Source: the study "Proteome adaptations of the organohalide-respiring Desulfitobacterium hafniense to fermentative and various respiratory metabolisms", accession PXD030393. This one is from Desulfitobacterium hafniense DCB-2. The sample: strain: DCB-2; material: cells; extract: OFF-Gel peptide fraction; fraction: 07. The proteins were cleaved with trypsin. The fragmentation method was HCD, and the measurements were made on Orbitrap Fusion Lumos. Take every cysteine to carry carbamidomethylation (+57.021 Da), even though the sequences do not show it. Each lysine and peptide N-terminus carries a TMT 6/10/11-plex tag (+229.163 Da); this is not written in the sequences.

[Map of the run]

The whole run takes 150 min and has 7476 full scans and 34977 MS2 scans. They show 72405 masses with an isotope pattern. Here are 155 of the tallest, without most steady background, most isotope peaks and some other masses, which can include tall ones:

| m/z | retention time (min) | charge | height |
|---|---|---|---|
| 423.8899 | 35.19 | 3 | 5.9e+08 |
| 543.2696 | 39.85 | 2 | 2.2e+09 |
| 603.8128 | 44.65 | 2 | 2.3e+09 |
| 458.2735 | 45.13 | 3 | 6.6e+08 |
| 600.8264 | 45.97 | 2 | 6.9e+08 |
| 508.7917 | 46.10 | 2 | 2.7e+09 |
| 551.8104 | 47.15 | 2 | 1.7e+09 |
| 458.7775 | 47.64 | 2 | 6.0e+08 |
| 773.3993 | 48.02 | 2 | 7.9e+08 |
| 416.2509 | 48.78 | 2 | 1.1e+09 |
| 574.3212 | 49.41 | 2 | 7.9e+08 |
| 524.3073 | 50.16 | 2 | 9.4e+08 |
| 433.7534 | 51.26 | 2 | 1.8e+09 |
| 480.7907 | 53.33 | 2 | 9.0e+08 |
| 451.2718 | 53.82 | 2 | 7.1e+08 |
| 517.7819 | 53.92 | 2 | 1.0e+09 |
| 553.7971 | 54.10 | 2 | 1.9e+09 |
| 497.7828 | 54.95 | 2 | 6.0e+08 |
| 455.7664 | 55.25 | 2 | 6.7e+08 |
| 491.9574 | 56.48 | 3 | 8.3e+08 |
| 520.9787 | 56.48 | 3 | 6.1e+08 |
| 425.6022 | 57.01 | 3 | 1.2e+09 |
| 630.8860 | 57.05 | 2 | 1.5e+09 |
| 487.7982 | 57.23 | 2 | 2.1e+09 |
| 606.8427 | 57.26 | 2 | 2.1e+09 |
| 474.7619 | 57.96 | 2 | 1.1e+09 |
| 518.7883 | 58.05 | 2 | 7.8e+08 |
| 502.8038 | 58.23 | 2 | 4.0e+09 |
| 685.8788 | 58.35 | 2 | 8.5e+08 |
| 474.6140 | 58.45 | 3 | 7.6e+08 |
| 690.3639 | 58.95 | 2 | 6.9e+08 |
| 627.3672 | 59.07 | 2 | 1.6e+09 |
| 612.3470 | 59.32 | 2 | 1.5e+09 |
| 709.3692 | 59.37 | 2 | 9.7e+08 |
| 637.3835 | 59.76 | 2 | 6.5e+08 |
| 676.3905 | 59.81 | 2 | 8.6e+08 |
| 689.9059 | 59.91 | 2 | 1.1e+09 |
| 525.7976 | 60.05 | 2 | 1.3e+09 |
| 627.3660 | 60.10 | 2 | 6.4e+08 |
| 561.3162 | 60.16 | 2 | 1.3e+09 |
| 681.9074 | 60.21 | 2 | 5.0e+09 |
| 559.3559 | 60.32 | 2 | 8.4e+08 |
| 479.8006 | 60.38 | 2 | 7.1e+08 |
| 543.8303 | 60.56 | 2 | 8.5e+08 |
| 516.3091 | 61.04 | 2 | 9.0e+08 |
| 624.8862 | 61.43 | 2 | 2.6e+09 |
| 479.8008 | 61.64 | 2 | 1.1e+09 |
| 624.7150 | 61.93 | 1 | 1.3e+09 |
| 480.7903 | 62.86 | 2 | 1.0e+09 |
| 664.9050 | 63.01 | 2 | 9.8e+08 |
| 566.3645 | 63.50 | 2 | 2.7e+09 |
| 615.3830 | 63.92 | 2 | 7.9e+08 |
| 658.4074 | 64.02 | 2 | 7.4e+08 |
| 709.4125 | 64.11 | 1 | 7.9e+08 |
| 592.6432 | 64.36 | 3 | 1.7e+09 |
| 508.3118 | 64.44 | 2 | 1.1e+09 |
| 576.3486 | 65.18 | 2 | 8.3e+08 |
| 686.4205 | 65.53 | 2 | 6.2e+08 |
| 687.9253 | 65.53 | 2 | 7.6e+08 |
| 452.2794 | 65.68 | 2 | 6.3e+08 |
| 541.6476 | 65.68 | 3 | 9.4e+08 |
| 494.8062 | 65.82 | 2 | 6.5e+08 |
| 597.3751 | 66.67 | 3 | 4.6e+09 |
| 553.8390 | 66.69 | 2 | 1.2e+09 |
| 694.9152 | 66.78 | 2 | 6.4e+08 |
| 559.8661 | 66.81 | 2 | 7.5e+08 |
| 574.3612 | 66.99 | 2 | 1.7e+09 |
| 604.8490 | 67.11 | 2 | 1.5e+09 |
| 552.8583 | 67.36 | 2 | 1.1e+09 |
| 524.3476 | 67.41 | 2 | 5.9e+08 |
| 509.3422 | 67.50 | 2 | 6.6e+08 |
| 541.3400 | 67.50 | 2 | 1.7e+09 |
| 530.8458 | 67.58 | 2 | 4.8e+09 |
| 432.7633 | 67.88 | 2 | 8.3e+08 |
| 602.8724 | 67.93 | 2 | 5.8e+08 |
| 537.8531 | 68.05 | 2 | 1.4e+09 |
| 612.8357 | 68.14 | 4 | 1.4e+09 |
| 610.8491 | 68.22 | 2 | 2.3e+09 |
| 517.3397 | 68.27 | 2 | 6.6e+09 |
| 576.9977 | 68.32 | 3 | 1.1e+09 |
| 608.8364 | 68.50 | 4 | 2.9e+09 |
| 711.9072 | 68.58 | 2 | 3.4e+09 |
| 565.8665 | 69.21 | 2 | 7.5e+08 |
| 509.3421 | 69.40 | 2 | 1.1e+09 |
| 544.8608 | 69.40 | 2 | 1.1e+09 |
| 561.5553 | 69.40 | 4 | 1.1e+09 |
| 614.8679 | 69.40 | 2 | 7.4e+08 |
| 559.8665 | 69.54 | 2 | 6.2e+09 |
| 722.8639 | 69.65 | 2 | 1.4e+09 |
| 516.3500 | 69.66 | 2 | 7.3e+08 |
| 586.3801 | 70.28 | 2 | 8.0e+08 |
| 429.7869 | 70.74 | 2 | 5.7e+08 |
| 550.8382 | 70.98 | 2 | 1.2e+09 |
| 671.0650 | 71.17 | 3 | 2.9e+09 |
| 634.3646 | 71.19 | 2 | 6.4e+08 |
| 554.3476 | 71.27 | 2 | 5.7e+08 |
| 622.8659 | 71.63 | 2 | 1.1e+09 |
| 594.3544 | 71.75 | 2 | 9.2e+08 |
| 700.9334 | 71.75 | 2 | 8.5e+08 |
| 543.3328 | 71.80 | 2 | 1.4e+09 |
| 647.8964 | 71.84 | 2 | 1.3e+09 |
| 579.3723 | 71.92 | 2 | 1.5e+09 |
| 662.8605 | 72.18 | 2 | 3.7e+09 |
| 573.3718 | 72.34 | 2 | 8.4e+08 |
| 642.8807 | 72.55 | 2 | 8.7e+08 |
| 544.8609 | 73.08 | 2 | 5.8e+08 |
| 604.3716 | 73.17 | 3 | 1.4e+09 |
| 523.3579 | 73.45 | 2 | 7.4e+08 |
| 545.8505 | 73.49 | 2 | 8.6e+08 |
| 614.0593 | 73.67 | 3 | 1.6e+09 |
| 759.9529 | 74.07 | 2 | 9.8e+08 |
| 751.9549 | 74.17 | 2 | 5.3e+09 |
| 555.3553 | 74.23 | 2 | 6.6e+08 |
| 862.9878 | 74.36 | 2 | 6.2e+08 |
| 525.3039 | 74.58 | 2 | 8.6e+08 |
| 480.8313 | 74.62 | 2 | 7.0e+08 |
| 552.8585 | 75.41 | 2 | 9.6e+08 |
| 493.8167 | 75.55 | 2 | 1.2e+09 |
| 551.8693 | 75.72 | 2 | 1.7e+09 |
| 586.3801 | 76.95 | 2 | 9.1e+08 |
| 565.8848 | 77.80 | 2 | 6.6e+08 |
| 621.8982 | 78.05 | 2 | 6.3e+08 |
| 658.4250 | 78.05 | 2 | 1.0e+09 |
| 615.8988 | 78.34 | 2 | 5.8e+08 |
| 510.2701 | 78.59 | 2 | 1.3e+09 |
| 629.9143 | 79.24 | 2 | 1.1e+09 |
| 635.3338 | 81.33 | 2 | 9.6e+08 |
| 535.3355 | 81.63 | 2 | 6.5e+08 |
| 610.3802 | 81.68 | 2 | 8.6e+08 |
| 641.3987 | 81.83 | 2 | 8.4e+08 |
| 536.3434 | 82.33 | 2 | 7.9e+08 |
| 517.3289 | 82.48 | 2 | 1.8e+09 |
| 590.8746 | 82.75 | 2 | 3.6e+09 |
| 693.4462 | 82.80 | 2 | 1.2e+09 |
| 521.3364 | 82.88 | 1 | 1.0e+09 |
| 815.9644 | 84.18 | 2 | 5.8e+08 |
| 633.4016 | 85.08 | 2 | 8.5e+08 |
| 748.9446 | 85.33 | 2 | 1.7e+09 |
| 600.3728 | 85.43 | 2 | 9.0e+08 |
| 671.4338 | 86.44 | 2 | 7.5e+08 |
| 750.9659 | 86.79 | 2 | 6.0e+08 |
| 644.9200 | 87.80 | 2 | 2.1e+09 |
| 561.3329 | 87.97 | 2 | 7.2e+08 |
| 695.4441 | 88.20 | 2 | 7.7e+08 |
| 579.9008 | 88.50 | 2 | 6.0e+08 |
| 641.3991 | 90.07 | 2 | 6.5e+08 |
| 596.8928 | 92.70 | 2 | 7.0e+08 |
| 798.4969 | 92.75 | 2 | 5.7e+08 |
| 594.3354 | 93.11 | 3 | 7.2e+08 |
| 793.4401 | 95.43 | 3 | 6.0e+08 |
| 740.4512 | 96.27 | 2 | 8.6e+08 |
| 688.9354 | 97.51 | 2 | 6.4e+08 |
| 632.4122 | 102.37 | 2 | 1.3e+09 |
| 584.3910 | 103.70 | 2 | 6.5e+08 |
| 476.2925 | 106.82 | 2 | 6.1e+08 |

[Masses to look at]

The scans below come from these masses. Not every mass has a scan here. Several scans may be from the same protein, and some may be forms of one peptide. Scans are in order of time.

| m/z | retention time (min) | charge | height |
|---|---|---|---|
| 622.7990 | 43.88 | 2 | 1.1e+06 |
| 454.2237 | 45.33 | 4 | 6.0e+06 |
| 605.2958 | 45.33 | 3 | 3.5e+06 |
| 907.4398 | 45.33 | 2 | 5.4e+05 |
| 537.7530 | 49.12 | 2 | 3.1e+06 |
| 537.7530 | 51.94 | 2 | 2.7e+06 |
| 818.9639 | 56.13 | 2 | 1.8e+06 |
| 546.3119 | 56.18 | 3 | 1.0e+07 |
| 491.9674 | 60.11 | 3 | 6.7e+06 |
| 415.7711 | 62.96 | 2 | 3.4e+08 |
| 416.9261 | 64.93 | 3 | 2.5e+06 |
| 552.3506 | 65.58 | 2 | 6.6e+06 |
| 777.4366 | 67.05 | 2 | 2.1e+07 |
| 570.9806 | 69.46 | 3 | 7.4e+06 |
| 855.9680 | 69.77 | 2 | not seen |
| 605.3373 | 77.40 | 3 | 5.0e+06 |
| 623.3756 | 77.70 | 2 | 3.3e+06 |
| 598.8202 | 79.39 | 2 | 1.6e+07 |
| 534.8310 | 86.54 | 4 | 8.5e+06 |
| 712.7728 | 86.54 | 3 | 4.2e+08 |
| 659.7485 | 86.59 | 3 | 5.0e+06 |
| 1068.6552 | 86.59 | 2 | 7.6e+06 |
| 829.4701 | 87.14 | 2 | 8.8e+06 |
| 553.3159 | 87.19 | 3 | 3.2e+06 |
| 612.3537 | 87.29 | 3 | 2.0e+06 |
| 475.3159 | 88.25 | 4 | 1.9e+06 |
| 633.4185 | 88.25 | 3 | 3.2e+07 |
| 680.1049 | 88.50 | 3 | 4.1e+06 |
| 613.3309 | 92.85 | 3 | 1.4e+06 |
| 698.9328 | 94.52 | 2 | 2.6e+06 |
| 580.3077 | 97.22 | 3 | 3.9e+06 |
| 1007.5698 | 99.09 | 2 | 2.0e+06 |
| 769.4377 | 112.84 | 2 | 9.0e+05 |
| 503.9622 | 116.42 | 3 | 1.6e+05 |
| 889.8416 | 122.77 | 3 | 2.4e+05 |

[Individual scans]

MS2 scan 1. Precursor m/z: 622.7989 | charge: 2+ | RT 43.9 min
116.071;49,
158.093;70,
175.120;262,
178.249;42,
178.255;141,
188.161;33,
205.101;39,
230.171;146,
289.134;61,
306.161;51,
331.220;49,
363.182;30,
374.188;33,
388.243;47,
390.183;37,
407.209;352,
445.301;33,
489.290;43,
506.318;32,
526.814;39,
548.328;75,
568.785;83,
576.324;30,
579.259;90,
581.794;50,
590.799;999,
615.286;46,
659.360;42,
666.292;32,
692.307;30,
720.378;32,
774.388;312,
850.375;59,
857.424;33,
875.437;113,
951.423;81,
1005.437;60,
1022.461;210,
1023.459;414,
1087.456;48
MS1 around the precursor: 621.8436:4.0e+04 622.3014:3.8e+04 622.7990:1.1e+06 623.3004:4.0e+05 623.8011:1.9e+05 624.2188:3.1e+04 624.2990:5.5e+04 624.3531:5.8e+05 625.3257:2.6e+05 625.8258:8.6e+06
Likeliest peptide: TGTSM(ox)DTMR
Conf.: 0.99
Protein: Trigger factor 1 (tig1, Q24SJ8)
Peak identities: 175.120 = y1, 306.161 = y2, 407.209 = y3, 331.220 = b1, 388.243 = b2, 489.290 = b3, 576.324 = b4, 158.093 = y1-NH3, 289.134 = y2-NH3, 390.183 = y3-NH3, 692.307 = y6-CH4SO, 850.375 = y8-CH4SO, 659.360 = b5-CH4SO, 774.388 = b6-CH4SO, 875.437 = b7-CH4SO, 548.328 = a4, 590.799 = prec-CH4SO 2+, 230.171 = whole tag

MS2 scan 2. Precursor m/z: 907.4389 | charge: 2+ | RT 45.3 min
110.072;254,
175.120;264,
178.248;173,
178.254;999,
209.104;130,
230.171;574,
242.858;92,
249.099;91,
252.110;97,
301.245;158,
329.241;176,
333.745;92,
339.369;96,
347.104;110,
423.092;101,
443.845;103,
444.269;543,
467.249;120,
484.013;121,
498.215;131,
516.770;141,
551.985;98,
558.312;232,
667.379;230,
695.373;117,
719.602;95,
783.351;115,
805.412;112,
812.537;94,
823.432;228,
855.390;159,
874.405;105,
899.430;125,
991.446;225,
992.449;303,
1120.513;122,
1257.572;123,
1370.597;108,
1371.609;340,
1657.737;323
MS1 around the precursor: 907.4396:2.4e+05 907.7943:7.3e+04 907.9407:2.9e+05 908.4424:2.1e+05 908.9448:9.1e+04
Likeliest peptide: VDNHQHAVGECYR
Conf.: 0.99
Protein: Valine--tRNA ligase (valS, B8FVG4)
Peak identities: 175.120 = y1, 498.215 = y3, 783.351 = y6, 991.446 = y8, 329.241 = b1, 444.269 = b2, 558.312 = b3, 695.373 = b4, 823.432 = b5, 301.245 = a1, 667.379 = a4, 347.104 = int. GEC, 110.072 = imm. H, 230.171 = whole tag

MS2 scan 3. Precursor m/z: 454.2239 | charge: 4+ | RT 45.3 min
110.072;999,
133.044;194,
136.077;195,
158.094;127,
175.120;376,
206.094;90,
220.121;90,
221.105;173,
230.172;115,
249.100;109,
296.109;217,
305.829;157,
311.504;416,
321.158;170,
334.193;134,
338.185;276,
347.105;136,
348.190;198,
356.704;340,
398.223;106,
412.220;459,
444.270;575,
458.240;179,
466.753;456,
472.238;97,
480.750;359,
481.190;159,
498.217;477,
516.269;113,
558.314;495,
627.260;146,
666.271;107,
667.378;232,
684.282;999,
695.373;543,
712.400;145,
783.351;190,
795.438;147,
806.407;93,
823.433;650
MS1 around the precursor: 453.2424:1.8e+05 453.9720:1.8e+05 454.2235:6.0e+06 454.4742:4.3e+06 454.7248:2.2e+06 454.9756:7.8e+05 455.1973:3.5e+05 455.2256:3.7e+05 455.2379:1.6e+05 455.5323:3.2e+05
The same neutral mass as scan 2, at another charge and at about the same time. Shared peaks include scan 2's b2, b3, b4, b5, y1, y3 and y6.
Likeliest peptide: VDNHQHAVGECYR
Conf.: 0.99
Protein: Valine--tRNA ligase (valS, B8FVG4)
Peak identities: 175.120 = y1, 338.185 = y2, 498.217 = y3, 627.260 = y4, 684.282 = y5, 783.351 = y6, 444.270 = b2, 558.314 = b3, 695.373 = b4, 348.190 = b4 2+, 823.433 = b5, 412.220 = b5 2+, 480.750 = b6 2+, 516.269 = b7 2+, 158.094 = y1-NH3, 321.158 = y2-NH3, 481.190 = y3-NH3, 666.271 = y5-H2O, 806.407 = b5-NH3, 472.238 = b6-NH3 2+, 667.378 = a4, 795.438 = a5, 347.105 = int. GEC, 110.072 = imm. H, 133.044 = imm. C(cam), 136.077 = imm. Y, 230.172 = whole tag

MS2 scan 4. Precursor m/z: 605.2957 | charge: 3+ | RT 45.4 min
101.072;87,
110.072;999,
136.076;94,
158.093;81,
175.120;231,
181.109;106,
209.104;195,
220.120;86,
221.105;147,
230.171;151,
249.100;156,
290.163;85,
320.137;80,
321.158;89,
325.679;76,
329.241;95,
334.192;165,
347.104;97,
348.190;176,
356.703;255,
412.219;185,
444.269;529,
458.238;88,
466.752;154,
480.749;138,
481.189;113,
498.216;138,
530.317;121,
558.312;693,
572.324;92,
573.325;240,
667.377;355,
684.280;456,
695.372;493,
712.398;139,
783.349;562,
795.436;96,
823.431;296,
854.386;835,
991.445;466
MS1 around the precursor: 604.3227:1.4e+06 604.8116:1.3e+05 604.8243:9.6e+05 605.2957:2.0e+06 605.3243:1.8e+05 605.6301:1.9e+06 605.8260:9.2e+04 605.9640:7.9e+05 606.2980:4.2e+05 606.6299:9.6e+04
Same neutral mass as scan 3, in a different charge state and at about the same time. Shared peaks include scan 3's b4 2+, b5, b5 2+, b6 2+, y1, y3, y5 and y6.
Likeliest peptide: VDNHQHAVGECYR
Conf.: 0.99
Protein: Valine--tRNA ligase (valS, B8FVG4)
Peak identities: 175.120 = y1, 498.216 = y3, 684.280 = y5, 783.349 = y6, 854.386 = y7, 991.445 = y8, 329.241 = b1, 444.269 = b2, 558.312 = b3, 695.372 = b4, 348.190 = b4 2+, 823.431 = b5, 412.219 = b5 2+, 480.749 = b6 2+, 158.093 = y1-NH3, 321.158 = y2-NH3, 481.189 = y3-NH3, 530.317 = a3, 667.377 = a4, 795.436 = a5, 181.109 = int. HA-CO, 209.104 = int. HA, 347.104 = int. GEC, 101.072 = imm. Q, 110.072 = imm. H, 136.076 = imm. Y, 230.171 = whole tag

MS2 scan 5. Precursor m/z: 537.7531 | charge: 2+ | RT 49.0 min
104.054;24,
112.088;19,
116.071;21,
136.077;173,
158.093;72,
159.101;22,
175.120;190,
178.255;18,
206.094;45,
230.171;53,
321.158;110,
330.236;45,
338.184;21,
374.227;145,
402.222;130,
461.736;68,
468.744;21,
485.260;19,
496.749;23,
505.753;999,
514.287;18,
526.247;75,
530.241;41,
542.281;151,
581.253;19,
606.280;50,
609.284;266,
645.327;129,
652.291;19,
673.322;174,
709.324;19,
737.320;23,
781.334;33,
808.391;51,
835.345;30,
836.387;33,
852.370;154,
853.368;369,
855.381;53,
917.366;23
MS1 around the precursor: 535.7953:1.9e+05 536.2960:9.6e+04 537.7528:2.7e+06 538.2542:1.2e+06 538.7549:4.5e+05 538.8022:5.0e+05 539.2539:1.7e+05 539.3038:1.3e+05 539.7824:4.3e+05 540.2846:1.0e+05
Likeliest peptide: GDM(ox)GMYR
Conf.: 0.99
Protein: Trigger factor 1 (tig1, Q24SJ8)
Peak identities: 175.120 = y1, 338.184 = y2, 526.247 = y4, 402.222 = b2, 606.280 = b4, 737.320 = b5, 158.093 = y1-NH3, 321.158 = y2-NH3, 609.284 = y5-CH4SO, 485.260 = b3-CH4SO, 542.281 = b4-CH4SO, 673.322 = b5-CH4SO, 836.387 = b6-CH4SO, 374.227 = a2, 709.324 = a5, 505.753 = prec-CH4SO 2+, 104.054 = imm. M, 112.088 = imm. R-NH3, 136.077 = imm. Y, 230.171 = whole tag

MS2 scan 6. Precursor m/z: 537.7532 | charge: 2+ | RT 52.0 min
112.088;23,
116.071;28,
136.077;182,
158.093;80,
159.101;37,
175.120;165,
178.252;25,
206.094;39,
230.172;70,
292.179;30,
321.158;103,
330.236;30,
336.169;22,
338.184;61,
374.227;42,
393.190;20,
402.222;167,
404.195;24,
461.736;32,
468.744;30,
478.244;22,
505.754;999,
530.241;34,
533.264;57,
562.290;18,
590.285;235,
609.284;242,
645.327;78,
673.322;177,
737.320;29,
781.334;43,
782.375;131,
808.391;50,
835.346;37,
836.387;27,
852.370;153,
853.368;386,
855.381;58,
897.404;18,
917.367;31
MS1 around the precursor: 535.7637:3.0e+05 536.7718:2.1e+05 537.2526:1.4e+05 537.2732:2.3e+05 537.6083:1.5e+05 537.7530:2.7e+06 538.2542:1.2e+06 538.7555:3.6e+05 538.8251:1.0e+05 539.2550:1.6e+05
Same precursor as scan 5, but 3 min later. A modification may sit on another residue here, which would move the fragments between the two sites. The peaks in common include scan 5's b2, b5, y1 and y2.
Likeliest peptide: GDMGM(ox)YR
Conf.: 0.99
Protein: Trigger factor 1 (tig1, Q24SJ8)
Peak identities: 175.120 = y1, 338.184 = y2, 402.222 = b2, 533.264 = b3, 590.285 = b4, 737.320 = b5, 158.093 = y1-NH3, 321.158 = y2-NH3, 478.244 = y4-CH4SO, 609.284 = y5-CH4SO, 673.322 = b5-CH4SO, 836.387 = b6-CH4SO, 374.227 = a2, 562.290 = a4, 505.754 = prec-CH4SO 2+, 112.088 = imm. R-NH3, 136.077 = imm. Y, 230.172 = whole tag

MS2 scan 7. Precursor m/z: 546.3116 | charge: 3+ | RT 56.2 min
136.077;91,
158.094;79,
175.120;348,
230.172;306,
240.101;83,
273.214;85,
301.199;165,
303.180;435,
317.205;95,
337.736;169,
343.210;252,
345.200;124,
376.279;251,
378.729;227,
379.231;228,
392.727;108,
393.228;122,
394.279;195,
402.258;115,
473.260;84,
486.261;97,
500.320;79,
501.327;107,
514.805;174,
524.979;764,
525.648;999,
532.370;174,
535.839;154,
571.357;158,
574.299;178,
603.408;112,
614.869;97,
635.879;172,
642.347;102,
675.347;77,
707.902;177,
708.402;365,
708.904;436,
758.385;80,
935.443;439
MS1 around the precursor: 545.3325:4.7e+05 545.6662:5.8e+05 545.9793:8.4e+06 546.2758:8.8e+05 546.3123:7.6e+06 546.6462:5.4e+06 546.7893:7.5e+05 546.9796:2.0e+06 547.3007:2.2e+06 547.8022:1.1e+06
Likeliest peptide: DKLM(ox)TAAEQR
Conf.: 0.99
Protein: Trigger factor 1 (tig1, Q24SJ8)
Peak identities: 175.120 = y1, 303.180 = y2, 574.299 = y5, 675.347 = y6, 345.200 = b1, 158.094 = y1-NH3, 758.385 = y7-CH4SO, 317.205 = a1, 524.979 = prec-CH4SO 3+, 230.172 = whole tag

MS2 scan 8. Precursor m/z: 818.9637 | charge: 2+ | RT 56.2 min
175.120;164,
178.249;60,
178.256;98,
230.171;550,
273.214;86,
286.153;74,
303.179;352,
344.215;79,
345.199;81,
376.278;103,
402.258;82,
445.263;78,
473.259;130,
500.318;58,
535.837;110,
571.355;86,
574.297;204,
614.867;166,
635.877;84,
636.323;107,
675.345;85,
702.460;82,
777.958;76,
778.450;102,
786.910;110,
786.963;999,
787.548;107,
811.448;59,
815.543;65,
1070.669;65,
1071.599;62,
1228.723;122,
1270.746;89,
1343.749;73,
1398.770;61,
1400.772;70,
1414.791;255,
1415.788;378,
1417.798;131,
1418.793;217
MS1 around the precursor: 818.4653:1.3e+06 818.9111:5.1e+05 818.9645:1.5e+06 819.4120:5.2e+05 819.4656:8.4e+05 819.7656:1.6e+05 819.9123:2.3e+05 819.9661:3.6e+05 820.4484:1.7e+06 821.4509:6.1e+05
Same neutral mass as scan 7, at another charge and at about the same time. The peaks in common include that scan's b1, y1, y2, y5 and y6.
Likeliest peptide: DKLM(ox)TAAEQR
Conf.: 0.99
Protein: Trigger factor 1 (tig1, Q24SJ8)
Peak identities: 175.120 = y1, 303.179 = y2, 574.297 = y5, 675.345 = y6, 345.199 = b1, 702.460 = b2, 815.543 = b3, 286.153 = y2-NH3, 1228.723 = y9-CH4SO, 1070.669 = b6-CH4SO, 1270.746 = b8-CH4SO, 787.548 = a3, 786.963 = prec-CH4SO 2+, 230.171 = whole tag

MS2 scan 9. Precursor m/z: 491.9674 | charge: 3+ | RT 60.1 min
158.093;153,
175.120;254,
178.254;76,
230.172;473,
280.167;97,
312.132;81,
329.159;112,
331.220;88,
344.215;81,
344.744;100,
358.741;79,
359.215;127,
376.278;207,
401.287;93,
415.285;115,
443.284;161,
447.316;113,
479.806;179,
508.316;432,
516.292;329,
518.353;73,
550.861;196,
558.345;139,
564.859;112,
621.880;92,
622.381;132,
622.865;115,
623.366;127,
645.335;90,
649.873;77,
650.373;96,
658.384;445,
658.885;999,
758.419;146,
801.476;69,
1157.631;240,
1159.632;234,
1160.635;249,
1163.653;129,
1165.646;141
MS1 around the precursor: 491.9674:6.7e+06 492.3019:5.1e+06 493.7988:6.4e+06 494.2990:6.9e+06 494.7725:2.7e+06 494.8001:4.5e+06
Likeliest peptide: EKLEGINGR
Conf.: 0.99
Protein: Valine--tRNA ligase (valS, B8FVG4)
Peak identities: 175.120 = y1, 516.292 = y5, 645.335 = y6, 758.419 = y7, 558.345 = y8 2+, 359.215 = b1, 358.741 = b2 2+, 415.285 = b3 2+, 479.806 = b4 2+, 508.316 = b5 2+, 564.859 = b6 2+, 621.880 = b7 2+, 158.093 = y1-NH3, 329.159 = y3-NH3, 331.220 = a1, 230.172 = whole tag, 622.381 = b7 2+ M+1

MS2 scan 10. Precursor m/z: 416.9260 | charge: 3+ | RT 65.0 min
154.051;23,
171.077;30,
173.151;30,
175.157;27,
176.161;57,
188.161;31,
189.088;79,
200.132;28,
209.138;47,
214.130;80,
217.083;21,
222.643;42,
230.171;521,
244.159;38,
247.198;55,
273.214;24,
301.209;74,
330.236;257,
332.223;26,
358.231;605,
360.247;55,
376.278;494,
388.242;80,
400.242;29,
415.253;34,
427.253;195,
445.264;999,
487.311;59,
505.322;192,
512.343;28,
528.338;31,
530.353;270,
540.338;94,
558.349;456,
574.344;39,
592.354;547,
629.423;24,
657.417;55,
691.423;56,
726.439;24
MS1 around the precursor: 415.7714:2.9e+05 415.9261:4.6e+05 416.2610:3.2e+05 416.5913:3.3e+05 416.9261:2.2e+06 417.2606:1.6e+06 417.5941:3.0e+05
Likeliest peptide: QSLVSEK
Conf.: 0.99
Protein: Trigger factor 1 (tig1, Q24SJ8)
Peak identities: 376.278 = y1, 505.322 = y2, 592.354 = y3, 691.423 = y4, 358.231 = b1, 445.264 = b2, 558.349 = b3, 657.417 = b4, 487.311 = y2-H2O, 244.159 = y2-H2O 2+, 574.344 = y3-H2O, 427.253 = b2-H2O, 540.338 = b3-H2O, 726.439 = b5-H2O, 330.236 = a1, 530.353 = a3, 629.423 = a4, 189.088 = int. SE-CO, 217.083 = int. SE, 230.171 = whole tag

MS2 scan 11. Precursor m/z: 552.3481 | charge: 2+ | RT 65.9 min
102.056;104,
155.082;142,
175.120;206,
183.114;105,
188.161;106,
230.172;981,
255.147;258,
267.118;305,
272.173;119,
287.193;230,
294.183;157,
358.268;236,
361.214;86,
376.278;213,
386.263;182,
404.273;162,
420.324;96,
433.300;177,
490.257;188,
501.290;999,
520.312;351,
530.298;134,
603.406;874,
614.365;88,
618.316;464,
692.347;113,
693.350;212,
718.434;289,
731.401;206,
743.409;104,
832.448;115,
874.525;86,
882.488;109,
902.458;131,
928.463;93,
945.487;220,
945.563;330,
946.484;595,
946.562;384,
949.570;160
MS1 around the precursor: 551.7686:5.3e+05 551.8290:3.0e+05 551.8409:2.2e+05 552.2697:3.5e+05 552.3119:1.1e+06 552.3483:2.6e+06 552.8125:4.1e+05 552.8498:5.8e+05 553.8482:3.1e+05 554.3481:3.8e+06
Likeliest peptide: GDVGAVK
Conf.: 0.45
Also possible: GVDGAVK (0.15)
These differ by one swap of neighbours.
Protein: Microcompartments protein (Dhaf_4890, B8G0E8), if the peptide is right
Peak identities, assuming the first: 376.278 = y1, 603.406 = y4, 287.193 = b1, 501.290 = b3, 358.268 = y1-H2O, 230.172 = whole tag

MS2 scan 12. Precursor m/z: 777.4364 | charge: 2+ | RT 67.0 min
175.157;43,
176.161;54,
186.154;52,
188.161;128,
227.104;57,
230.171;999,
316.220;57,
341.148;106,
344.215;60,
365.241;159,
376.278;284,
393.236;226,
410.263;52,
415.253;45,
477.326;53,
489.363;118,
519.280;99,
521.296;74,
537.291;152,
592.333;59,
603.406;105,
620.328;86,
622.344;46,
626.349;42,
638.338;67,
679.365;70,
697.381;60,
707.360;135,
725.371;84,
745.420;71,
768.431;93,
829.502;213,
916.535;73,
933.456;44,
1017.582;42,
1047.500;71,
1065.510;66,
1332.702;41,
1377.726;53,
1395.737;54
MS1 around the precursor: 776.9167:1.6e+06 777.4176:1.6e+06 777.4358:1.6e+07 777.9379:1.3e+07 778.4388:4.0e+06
Likeliest peptide: unknown

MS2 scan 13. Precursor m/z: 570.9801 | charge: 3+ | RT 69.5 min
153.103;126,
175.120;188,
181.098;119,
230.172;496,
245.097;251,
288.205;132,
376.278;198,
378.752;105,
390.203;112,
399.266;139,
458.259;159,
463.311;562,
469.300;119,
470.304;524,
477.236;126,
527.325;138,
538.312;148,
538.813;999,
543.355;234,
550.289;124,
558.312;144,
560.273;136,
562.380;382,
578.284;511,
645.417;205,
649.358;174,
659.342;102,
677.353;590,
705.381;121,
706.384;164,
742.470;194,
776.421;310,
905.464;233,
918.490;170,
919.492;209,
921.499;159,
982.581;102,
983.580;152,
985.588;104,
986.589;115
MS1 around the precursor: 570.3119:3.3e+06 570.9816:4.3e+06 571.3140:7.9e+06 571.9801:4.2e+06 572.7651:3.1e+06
Likeliest peptide: CSTVVEPM(ox)VSK
Conf.: 0.99
Protein: Valine--tRNA ligase (valS, B8FVG4)
Peak identities: 376.278 = y1, 463.311 = y2, 562.380 = y3, 390.203 = b1, 477.236 = b2, 578.284 = b3, 677.353 = b4, 776.421 = b5, 905.464 = b6, 645.417 = y4-CH4SO, 742.470 = y5-CH4SO, 918.490 = y6-NH3, 560.273 = b3-H2O, 659.342 = b4-H2O, 550.289 = a3, 649.358 = a4, 230.172 = whole tag

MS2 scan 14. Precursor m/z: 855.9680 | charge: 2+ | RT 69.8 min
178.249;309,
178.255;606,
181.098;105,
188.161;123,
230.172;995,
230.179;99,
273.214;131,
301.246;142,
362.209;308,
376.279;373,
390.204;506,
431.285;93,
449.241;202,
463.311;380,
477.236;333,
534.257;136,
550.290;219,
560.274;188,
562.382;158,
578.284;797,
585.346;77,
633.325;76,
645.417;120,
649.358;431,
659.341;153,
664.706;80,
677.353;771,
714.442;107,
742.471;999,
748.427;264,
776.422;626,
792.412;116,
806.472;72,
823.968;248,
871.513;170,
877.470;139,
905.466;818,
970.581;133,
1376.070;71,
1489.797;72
The same neutral mass as scan 13, at another charge and at about the same time. Recurring here: scan 13's b2, b3, b4, b5, b6, y1, y2 and y3.
Likeliest peptide: CSTVVEPM(ox)VSK
Conf.: 0.99
Protein: Valine--tRNA ligase (valS, B8FVG4)
Peak identities: 376.279 = y1, 463.311 = y2, 562.382 = y3, 806.472 = y5, 390.204 = b1, 477.236 = b2, 578.284 = b3, 677.353 = b4, 776.422 = b5, 905.466 = b6, 645.417 = y4-CH4SO, 742.471 = y5-CH4SO, 871.513 = y6-CH4SO, 970.581 = y7-CH4SO, 560.274 = b3-H2O, 659.341 = b4-H2O, 362.209 = a1, 449.241 = a2, 550.290 = a3, 649.358 = a4, 748.427 = a5, 877.470 = a6, 823.968 = prec-CH4SO 2+, 230.172 = whole tag

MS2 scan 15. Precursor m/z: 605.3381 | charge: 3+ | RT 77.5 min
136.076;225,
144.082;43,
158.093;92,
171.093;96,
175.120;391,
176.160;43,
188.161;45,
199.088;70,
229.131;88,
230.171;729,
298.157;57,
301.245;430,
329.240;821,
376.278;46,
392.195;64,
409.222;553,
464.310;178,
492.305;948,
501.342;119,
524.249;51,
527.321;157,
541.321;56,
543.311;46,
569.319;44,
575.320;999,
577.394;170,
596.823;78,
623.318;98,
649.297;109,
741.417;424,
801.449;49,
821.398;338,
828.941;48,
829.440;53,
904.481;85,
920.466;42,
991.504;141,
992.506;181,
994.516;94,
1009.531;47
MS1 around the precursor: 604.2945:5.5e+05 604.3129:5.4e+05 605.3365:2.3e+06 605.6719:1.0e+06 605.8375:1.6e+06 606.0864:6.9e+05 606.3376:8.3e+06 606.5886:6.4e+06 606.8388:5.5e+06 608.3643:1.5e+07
Likeliest peptide: no confident match

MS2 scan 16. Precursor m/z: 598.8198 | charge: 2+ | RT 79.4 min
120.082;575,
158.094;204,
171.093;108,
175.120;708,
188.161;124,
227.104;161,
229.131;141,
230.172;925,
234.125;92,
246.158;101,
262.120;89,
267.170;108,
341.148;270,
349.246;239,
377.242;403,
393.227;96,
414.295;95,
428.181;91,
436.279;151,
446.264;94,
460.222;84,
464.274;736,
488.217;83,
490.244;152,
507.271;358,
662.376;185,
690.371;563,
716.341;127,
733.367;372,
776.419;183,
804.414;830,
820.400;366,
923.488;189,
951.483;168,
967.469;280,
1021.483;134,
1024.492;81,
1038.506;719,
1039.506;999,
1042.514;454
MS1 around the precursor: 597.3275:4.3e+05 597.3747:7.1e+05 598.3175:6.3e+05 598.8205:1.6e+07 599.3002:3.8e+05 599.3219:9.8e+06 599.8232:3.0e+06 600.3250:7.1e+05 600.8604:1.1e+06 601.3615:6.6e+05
Likeliest peptide: FSPENFAR
Conf.: 0.99
Protein: Peptide chain release factor 3 (prfC, B8G1M0)
Peak identities: 175.120 = y1, 246.158 = y2, 393.227 = y3, 507.271 = y4, 733.367 = y6, 820.400 = y7, 377.242 = b1, 464.274 = b2, 690.371 = b4, 804.414 = b5, 951.483 = b6, 158.094 = y1-NH3, 229.131 = y2-NH3, 490.244 = y4-NH3, 716.341 = y6-NH3, 446.264 = b2-H2O, 349.246 = a1, 436.279 = a2, 662.376 = a4, 776.419 = a5, 923.488 = a6, 227.104 = int. PE, 234.125 = int. NF-CO, 262.120 = int. NF, 341.148 = int. PEN, 428.181 = int. SPEN, 488.217 = int. PENF, 120.082 = imm. F, 230.172 = whole tag

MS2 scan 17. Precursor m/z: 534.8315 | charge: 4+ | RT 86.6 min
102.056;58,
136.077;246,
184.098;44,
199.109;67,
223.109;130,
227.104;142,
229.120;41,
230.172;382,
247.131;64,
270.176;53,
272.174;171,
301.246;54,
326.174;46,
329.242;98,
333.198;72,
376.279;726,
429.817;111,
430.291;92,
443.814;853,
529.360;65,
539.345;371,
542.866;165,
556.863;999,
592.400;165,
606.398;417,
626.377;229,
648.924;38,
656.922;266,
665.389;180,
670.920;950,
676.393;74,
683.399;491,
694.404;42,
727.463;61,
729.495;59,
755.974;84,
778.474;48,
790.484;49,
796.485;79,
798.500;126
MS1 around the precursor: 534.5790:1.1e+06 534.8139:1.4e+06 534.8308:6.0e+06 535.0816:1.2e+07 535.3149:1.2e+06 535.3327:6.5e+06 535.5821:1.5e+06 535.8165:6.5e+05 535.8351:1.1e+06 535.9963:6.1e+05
Likeliest peptide: VTVKPEVELGSYK
Conf.: 0.99
Protein: Trigger factor 1 (tig1, Q24SJ8)
Peak identities: 376.279 = y1, 539.345 = y2, 270.176 = y2 2+, 626.377 = y3, 683.399 = y4, 796.485 = y5, 329.242 = b1, 430.291 = b2, 529.360 = b3, 443.814 = b4 2+, 556.863 = b6 2+, 606.398 = b7 2+, 670.920 = b8 2+, 727.463 = b9 2+, 755.974 = b10 2+, 665.389 = y4-H2O, 333.198 = y4-H2O 2+, 778.474 = y5-H2O, 790.484 = b11-H2O 2+, 301.246 = a1, 199.109 = int. PE-CO, 227.104 = int. PE, 229.120 = int. EV, 326.174 = int. PEV, 102.056 = imm. E, 136.077 = imm. Y, 230.172 = whole tag

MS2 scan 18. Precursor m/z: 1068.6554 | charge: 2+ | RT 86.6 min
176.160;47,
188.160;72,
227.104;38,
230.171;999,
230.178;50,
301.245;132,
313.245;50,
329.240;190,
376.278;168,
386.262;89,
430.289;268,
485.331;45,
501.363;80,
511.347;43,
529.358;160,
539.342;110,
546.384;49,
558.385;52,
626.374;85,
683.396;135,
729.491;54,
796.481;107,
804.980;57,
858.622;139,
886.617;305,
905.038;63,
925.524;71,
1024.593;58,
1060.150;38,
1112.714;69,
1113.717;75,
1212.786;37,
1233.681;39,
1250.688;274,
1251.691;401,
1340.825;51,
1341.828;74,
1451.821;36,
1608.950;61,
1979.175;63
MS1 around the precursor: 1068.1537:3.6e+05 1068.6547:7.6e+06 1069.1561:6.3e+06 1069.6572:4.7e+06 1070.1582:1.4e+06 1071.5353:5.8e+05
The same neutral mass as scan 17, at another charge and at about the same time. Shared peaks include scan 17's b1, b2, b3, y1, y2, y3, y4 and y5.
Likeliest peptide: VTVKPEVELGSYK
Conf.: 0.99
Protein: Trigger factor 1 (tig1, Q24SJ8)
Peak identities: 376.278 = y1, 539.342 = y2, 626.374 = y3, 683.396 = y4, 796.481 = y5, 925.524 = y6, 1024.593 = y7, 1250.688 = y9, 329.240 = b1, 430.289 = b2, 529.358 = b3, 886.617 = b4, 1112.714 = b6, 1340.825 = b8, 511.347 = b3-H2O, 301.245 = a1, 501.363 = a3, 858.622 = a4, 1060.150 = prec-NH3 2+, 227.104 = int. PE, 558.385 = int. TVK, 230.171 = whole tag, 1113.717 = b6 M+1, 1251.691 = y9 M+1, 1341.828 = b8 M+1

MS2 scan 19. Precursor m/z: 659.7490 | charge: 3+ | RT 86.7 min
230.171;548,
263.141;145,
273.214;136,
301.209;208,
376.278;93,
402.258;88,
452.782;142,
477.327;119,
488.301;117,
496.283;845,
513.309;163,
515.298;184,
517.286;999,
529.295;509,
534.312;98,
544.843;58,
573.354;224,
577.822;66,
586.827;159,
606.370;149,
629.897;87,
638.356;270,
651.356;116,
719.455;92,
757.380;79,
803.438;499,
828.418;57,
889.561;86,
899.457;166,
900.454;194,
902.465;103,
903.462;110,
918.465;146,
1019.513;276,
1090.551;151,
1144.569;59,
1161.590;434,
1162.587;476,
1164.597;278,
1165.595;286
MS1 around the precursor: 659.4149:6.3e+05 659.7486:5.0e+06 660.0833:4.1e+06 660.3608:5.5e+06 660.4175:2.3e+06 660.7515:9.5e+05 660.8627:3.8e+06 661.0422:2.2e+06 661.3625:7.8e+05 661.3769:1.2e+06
Likeliest peptide: SKTEALGLIETK
Conf.: 0.90
Protein: Microcompartments protein (Dhaf_4890, B8G0E8)
Peak identities: 376.278 = y1, 477.327 = y2, 606.370 = y3, 719.455 = y4, 889.561 = y6, 452.782 = b4 2+, 488.301 = b5 2+, 544.843 = b6 2+, 573.354 = b7 2+, 629.897 = b8 2+, 230.171 = whole tag

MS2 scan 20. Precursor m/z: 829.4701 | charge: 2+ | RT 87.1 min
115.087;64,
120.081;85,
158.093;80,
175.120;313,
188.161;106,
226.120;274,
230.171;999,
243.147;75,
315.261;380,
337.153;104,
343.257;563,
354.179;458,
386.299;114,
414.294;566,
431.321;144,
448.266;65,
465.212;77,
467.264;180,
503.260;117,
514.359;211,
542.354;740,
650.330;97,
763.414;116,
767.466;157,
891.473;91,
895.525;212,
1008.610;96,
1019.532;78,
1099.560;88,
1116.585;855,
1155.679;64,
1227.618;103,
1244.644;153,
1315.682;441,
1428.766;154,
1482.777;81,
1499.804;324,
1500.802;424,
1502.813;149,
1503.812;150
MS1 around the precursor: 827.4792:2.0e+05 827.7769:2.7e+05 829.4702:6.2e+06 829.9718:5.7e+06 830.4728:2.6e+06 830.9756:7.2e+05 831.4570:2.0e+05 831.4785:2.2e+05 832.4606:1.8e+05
Likeliest peptide: LAQPQQLFAQER
Conf.: 0.99
Protein: Peptide chain release factor 3 (prfC, B8G1M0)
Peak identities: 175.120 = y1, 503.260 = y4, 650.330 = y5, 763.414 = y6, 891.473 = y7, 1019.532 = y8, 1116.585 = y9, 1244.644 = y10, 1315.682 = y11, 343.257 = b1, 414.294 = b2, 542.354 = b3, 767.466 = b5, 895.525 = b6, 1008.610 = b7, 1155.679 = b8, 158.093 = y1-NH3, 1099.560 = y9-NH3, 1227.618 = y10-NH3, 315.261 = a1, 386.299 = a2, 514.359 = a3, 226.120 = int. QP, 354.179 = int. QPQ, 467.264 = int. PQQL, 120.081 = imm. F, 230.171 = whole tag

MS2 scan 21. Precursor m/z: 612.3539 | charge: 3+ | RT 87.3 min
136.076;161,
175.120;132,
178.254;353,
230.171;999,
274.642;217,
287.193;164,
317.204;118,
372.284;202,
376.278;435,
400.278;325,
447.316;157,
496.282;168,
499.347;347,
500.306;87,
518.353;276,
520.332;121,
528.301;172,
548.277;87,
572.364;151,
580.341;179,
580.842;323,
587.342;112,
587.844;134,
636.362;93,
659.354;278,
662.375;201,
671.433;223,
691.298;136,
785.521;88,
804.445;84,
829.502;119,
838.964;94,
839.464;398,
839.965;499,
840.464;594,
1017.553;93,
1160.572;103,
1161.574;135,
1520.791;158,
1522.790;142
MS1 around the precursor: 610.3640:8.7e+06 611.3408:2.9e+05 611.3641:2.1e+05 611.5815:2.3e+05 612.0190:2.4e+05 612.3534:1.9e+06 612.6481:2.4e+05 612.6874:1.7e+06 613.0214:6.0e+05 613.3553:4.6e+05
Likeliest peptide: GLVGAIEAADAM(diox)VK
Conf.: 0.35
Protein: Microcompartments protein (Dhaf_4890, B8G0E8), if the peptide is right
Peak identities: 376.278 = y1, 287.193 = b1, 400.278 = b2, 499.347 = b3, 372.284 = a2, 230.171 = whole tag

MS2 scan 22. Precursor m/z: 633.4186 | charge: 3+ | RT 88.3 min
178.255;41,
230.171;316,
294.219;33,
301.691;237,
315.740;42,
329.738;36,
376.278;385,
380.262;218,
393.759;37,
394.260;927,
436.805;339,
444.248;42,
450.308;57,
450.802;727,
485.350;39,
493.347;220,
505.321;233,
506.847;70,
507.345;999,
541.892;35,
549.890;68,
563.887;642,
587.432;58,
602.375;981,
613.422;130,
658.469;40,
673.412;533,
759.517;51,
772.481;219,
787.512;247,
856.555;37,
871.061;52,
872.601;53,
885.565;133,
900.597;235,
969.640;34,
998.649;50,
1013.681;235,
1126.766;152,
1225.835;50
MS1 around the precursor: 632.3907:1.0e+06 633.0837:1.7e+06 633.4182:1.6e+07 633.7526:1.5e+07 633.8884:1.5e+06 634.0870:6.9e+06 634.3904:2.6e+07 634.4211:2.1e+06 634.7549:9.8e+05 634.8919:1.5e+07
Likeliest peptide: KAEIILVAPEK
Conf.: 0.99
Protein: Valine--tRNA ligase (valS, B8FVG4)
Peak identities: 376.278 = y1, 505.321 = y2, 602.375 = y3, 301.691 = y3 2+, 673.412 = y4, 772.481 = y5, 885.565 = y6, 998.649 = y7, 587.432 = b1, 294.219 = b1 2+, 658.469 = b2, 329.738 = b2 2+, 787.512 = b3, 394.260 = b3 2+, 900.597 = b4, 450.802 = b4 2+, 1013.681 = b5, 507.345 = b5 2+, 1126.766 = b6, 563.887 = b6 2+, 1225.835 = b7, 613.422 = b7 2+, 759.517 = a3, 872.601 = a4, 230.171 = whole tag

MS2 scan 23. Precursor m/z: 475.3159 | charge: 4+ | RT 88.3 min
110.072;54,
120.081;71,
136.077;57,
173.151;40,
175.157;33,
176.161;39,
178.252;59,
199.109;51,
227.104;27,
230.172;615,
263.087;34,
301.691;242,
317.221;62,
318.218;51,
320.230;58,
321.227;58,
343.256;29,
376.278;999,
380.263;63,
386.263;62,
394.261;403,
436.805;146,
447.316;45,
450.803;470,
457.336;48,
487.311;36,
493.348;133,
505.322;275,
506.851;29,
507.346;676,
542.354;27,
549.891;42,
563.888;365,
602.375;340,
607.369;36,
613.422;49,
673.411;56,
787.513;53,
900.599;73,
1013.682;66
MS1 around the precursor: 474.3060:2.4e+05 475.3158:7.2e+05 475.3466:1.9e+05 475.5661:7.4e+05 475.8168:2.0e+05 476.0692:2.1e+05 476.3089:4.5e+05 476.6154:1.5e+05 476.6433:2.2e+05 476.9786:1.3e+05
Same neutral mass as scan 22, in a different charge state and at about the same time. The peaks in common include that scan's b5 2+, b6 2+, b7 2+, y1, y2, y3, y3 2+ and y4.
Likeliest peptide: KAEIILVAPEK
Conf.: 0.99
Protein: Valine--tRNA ligase (valS, B8FVG4)
Peak identities: 376.278 = y1, 505.322 = y2, 602.375 = y3, 301.691 = y3 2+, 673.411 = y4, 787.513 = b3, 394.261 = b3 2+, 900.599 = b4, 450.803 = b4 2+, 1013.682 = b5, 507.346 = b5 2+, 563.888 = b6 2+, 613.422 = b7 2+, 487.311 = y2-H2O, 321.227 = b2-NH3 2+, 199.109 = int. PE-CO, 227.104 = int. PE, 230.172 = whole tag

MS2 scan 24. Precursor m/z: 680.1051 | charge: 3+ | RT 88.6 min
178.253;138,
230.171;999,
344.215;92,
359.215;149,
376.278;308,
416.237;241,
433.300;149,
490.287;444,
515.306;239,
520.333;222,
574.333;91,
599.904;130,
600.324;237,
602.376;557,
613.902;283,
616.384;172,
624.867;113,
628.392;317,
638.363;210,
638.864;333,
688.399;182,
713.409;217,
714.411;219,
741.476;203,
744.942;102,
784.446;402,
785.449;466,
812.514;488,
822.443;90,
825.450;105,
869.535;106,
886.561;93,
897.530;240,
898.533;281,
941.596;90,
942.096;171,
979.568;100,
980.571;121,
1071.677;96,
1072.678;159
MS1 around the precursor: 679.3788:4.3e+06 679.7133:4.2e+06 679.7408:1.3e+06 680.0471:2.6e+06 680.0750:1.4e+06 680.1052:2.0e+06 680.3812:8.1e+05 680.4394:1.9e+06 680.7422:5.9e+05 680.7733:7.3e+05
Likeliest peptide: GEVLLAGKPLPEK
Conf.: 0.98
Protein: ABC transporter related (Dhaf_1275, B8G214)
Peak identities: 376.278 = y1, 602.376 = y3, 416.237 = b2, 515.306 = b3, 628.392 = b4, 741.476 = b5, 812.514 = b6, 869.535 = b7, 613.902 = b8 2+, 230.171 = whole tag
Probable co-eluting peptide: EPSGIALITGSNM(ox)SGK [z=3] - 433.300 = y2, 520.333 = y3, 600.324 = b4, 713.409 = b5, 784.446 = b6, 897.530 = b7

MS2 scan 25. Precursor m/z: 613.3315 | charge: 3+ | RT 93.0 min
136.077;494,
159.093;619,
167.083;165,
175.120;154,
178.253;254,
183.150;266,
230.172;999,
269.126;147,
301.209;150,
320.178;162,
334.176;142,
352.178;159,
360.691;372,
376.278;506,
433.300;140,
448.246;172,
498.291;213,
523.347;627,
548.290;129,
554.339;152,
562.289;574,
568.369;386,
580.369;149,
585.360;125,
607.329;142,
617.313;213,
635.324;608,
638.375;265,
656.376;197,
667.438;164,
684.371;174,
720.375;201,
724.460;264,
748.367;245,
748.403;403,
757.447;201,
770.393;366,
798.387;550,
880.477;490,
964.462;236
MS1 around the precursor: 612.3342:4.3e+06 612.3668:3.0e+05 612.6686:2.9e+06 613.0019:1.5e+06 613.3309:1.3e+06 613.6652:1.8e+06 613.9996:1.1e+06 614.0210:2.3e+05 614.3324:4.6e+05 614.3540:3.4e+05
Likeliest peptide: AM(ox)NWPIGGGADFK
Conf.: 0.99
Protein: Peptide chain release factor 3 (prfC, B8G1M0)
Peak identities: 376.278 = y1, 523.347 = y2, 638.375 = y3, 880.477 = y7, 301.209 = b1, 448.246 = b2, 562.289 = b3, 748.367 = b4, 498.291 = b3-CH4SO, 684.371 = b4-CH4SO, 720.375 = a4, 607.329 = prec-H2O 3+, 159.093 = imm. W, 230.172 = whole tag

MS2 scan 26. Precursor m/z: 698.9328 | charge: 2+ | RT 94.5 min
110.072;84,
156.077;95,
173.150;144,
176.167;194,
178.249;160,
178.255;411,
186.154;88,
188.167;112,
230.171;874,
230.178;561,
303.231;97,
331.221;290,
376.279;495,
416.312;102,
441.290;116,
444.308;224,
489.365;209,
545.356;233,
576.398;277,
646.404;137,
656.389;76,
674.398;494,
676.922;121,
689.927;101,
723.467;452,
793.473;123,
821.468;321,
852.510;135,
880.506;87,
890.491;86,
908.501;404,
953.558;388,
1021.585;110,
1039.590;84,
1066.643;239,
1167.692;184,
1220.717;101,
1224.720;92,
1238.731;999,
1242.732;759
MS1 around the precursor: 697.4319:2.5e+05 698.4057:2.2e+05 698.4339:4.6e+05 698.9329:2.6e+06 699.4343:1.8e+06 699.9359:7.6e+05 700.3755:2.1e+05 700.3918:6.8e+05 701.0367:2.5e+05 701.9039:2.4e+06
Likeliest peptide: TLTEFSLK
Conf.: 0.99
Protein: YlqD protein (Dhaf_0715, B8FVZ3)
Peak identities: 376.279 = y1, 489.365 = y2, 576.398 = y3, 723.467 = y4, 852.510 = y5, 953.558 = y6, 1066.643 = y7, 331.221 = b1, 444.308 = b2, 545.356 = b3, 674.398 = b4, 821.468 = b5, 908.501 = b6, 1021.585 = b7, 656.389 = b4-H2O, 890.491 = b6-H2O, 416.312 = a2, 646.404 = a4, 793.473 = a5, 880.506 = a6, 689.927 = prec-H2O 2+, 230.171 = whole tag

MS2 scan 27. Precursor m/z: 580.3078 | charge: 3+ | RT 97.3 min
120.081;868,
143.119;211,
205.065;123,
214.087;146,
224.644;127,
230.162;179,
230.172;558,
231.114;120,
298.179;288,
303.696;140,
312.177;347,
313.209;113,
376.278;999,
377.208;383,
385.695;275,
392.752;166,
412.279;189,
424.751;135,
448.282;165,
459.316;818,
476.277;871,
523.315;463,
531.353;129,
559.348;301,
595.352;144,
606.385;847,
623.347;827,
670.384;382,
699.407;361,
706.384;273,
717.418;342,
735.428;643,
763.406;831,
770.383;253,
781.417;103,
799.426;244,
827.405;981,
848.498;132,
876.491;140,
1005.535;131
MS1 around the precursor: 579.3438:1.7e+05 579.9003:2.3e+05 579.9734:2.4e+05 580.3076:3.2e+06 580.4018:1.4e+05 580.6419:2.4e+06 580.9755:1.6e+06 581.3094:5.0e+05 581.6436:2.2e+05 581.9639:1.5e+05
Likeliest peptide: M(diox)VFMGLEFM(ox)K
Conf.: 0.60
Also possible: MVFM(diox)GLEFM(ox)K (0.30)
Positional isomers that this scan does not fully resolve.
Protein: Valine--tRNA ligase (valS, B8FVG4)
Peak identities, assuming the first: 376.278 = y1, 523.315 = y2, 670.384 = y3, 799.426 = y4, 770.383 = b4, 827.405 = b5, 459.316 = y2-CH4SO, 606.385 = y3-CH4SO, 735.428 = y4-CH4SO, 781.417 = y4-H2O, 120.081 = imm. F, 230.172 = whole tag

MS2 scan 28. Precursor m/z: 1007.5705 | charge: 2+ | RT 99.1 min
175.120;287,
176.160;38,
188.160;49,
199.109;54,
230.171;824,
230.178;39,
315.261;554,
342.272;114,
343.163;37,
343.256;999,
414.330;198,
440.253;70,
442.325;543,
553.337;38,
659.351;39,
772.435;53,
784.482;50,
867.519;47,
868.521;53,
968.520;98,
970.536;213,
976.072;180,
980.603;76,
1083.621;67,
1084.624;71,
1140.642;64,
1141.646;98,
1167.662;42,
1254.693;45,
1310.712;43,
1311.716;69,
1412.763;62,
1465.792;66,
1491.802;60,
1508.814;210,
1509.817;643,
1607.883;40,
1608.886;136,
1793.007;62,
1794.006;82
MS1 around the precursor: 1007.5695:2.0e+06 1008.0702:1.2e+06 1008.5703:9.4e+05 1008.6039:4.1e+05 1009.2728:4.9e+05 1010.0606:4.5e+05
Likeliest peptide: LVPTGSM(ox)LPTIQLQDR
Conf.: 0.50
Also possible: IVPTGSM(ox)LPTIQLQDR (0.50)
Leucine and isoleucine cannot be told apart here.
Protein: Signal peptidase I (Dhaf_2722, B8FWD6)
Peak identities, assuming the first: 175.120 = y1, 659.351 = y5, 772.435 = y6, 970.536 = y8, 1083.621 = y9, 343.256 = b1, 442.325 = b2, 784.482 = b6, 1141.646 = b9, 1310.712 = y12-CH4SO, 1508.814 = y14-CH4SO, 1607.883 = y15-CH4SO, 867.519 = b7-CH4SO, 980.603 = b8-CH4SO, 315.261 = a1, 414.330 = a2, 199.109 = int. PT, 343.163 = int. PTGS, 440.253 = int. PTIQ, 553.337 = int. PTIQL, 230.171 = whole tag, 868.521 = b7-CH4SO M+1, 1084.624 = y9 M+1

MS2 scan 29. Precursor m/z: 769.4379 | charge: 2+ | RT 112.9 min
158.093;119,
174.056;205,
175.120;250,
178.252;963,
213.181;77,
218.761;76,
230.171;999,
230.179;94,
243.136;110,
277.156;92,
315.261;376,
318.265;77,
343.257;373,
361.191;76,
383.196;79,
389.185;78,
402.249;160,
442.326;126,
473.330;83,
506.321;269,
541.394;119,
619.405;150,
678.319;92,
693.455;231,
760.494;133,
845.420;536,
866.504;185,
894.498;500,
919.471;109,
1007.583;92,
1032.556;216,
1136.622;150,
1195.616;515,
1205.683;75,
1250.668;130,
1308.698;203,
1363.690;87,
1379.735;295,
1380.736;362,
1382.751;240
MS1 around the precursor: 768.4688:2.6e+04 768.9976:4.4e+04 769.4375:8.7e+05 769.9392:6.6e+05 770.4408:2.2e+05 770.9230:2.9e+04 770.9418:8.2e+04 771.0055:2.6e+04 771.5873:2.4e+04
Likeliest peptide: IYLGW(diox)LENIR
Conf.: 0.90
Protein: Valine--tRNA ligase (valS, B8FVG4)
Peak identities: 175.120 = y1, 402.249 = y3, 919.471 = y7, 1032.556 = y8, 1195.616 = y9, 343.257 = b1, 506.321 = b2, 619.405 = b3, 894.498 = b5, 1007.583 = b6, 1136.622 = b7, 1250.668 = b8, 158.093 = y1-NH3, 845.420 = y6-NH3, 315.261 = a1, 866.504 = a5, 243.136 = int. LE, 277.156 = int. YL, 389.185 = int. LGW(diox), 230.171 = whole tag

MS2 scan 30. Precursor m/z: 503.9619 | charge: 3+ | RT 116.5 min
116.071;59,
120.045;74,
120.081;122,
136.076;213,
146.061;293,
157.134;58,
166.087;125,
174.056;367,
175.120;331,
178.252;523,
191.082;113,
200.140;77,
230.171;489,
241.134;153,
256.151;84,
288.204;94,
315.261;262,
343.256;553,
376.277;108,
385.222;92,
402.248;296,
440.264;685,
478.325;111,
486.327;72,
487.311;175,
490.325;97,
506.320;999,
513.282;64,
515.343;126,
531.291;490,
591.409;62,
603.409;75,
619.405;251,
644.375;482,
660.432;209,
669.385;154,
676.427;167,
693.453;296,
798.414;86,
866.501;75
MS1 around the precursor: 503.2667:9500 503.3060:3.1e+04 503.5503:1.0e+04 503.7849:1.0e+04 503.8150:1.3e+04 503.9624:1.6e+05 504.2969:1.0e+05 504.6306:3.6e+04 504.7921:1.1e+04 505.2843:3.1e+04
Compared with scan 29, the neutral mass is about 28.00 Da lighter. Shared peaks include scan 29's b1, b2, b3, y1 and y3. Moved by the same mass: that scan's b5 to 866.501.
Likeliest peptide: IYLGW(kyn)LENIR
Conf.: 0.90
Protein: Valine--tRNA ligase (valS, B8FVG4)
Peak identities: 175.120 = y1, 288.204 = y2, 402.248 = y3, 531.291 = y4, 644.375 = y5, 343.256 = b1, 506.320 = b2, 619.405 = b3, 676.427 = b4, 866.501 = b5, 385.222 = y3-NH3, 513.282 = y4-H2O, 315.261 = a1, 478.325 = a2, 591.409 = a3, 136.076 = imm. Y, 230.171 = whole tag

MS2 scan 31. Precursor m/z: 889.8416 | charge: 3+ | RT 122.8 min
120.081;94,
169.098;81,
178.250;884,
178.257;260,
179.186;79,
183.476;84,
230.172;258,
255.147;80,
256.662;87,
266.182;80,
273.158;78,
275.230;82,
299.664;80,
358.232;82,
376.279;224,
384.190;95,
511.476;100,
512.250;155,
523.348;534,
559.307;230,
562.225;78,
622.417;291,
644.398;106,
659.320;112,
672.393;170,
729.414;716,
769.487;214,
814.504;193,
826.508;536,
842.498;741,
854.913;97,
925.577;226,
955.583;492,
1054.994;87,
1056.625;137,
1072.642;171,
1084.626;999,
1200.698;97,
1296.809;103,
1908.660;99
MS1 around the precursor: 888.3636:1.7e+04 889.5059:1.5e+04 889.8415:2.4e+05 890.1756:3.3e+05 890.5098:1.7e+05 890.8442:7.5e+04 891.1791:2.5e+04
Likeliest peptide: QSNLGILEPASQQFVGFVFK
Conf.: 0.99
Protein: Peptide chain release factor 3 (prfC, B8G1M0)
Peak identities: 376.279 = y1, 523.348 = y2, 622.417 = y3, 769.487 = y4, 826.508 = y5, 925.577 = y6, 1072.642 = y7, 1200.698 = y8, 358.232 = b1, 559.307 = b3, 672.393 = b4, 729.414 = b5, 842.498 = b6, 955.583 = b7, 1084.626 = b8, 644.398 = a4, 814.504 = a6, 1056.625 = a8, 169.098 = int. PA, 384.190 = int. PASQ, 512.250 = int. PASQQ, 659.320 = int. PASQQF, 120.081 = imm. F, 230.172 = whole tag

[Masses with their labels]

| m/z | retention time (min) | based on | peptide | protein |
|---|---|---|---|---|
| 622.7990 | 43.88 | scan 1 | TGTSM(ox)DTMR | tig1 |
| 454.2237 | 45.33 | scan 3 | VDNHQHAVGECYR | valS |
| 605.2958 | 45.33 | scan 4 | VDNHQHAVGECYR | valS |
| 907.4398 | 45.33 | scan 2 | VDNHQHAVGECYR | valS |
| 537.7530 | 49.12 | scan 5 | GDM(ox)GMYR | tig1 |
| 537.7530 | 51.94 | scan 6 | GDMGM(ox)YR | tig1 |
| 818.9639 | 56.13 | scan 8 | DKLM(ox)TAAEQR | tig1 |
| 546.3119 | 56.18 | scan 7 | DKLM(ox)TAAEQR | tig1 |
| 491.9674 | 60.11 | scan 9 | EKLEGINGR | valS |
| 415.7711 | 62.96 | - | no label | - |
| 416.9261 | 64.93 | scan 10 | QSLVSEK | tig1 |
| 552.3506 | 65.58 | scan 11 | GDVGAVK (only a guess) | Microcompartments protein (B8G0E8), if the peptide is right |
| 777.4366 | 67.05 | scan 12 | no label | - |
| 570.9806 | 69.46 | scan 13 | CSTVVEPM(ox)VSK | valS |
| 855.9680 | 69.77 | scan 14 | CSTVVEPM(ox)VSK | valS |
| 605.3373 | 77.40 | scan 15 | no label | - |
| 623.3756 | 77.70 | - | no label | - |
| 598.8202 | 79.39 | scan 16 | FSPENFAR | prfC |
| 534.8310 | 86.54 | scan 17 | VTVKPEVELGSYK | tig1 |
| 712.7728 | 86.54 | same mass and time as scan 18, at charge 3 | VTVKPEVELGSYK | tig1 |
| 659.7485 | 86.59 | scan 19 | SKTEALGLIETK | Microcompartments protein (B8G0E8) |
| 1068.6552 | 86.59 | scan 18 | VTVKPEVELGSYK | tig1 |
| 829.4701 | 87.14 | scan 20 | LAQPQQLFAQER | prfC |
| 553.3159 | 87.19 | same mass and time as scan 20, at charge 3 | LAQPQQLFAQER | prfC |
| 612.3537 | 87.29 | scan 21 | GLVGAIEAADAM(diox)VK (only a guess) | Microcompartments protein (B8G0E8), if the peptide is right |
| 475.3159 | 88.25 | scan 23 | KAEIILVAPEK | valS |
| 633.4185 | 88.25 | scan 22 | KAEIILVAPEK | valS |
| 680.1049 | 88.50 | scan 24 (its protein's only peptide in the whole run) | GEVLLAGKPLPEK | ABC transporter related (B8G214) (rests on one peptide) |
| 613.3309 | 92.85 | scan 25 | AM(ox)NWPIGGGADFK | prfC |
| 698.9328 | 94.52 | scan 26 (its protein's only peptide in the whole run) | TLTEFSLK | YlqD protein (B8FVZ3) (rests on one peptide) |
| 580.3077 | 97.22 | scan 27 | M(diox)VFMGLEFM(ox)K (site uncertain) | valS |
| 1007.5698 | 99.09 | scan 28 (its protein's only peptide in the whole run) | LVPTGSM(ox)LPTIQLQDR (I or L uncertain) | Signal peptidase I (B8FWD6) (rests on one peptide) |
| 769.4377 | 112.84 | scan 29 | IYLGW(diox)LENIR | valS |
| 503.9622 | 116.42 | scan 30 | IYLGW(kyn)LENIR | valS |
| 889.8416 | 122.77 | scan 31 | QSNLGILEPASQQFVGFVFK | prfC |

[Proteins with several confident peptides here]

- Scans 1, 5, 6, 7, 8, 10, 17 and 18: 5 peptides of Trigger factor 1 (tig1, Q24SJ8). These scans cover residues 110-122, 273-282, 337-345 and 404-417 of its 426 residues.
- Scans 2, 3, 4, 9, 13, 14, 22, 23, 27, 29 and 30: 6 peptides of Valine--tRNA ligase (valS, B8FVG4). These scans cover residues 338-361, 393-402, 498-507, 750-760 and 859-867 of its 881 residues.
- Scans 16, 20, 25 and 31: 4 peptides of Peptide chain release factor 3 (prfC, B8G1M0). These scans cover residues 167-179, 282-301, 341-352 and 392-399 of its 529 residues.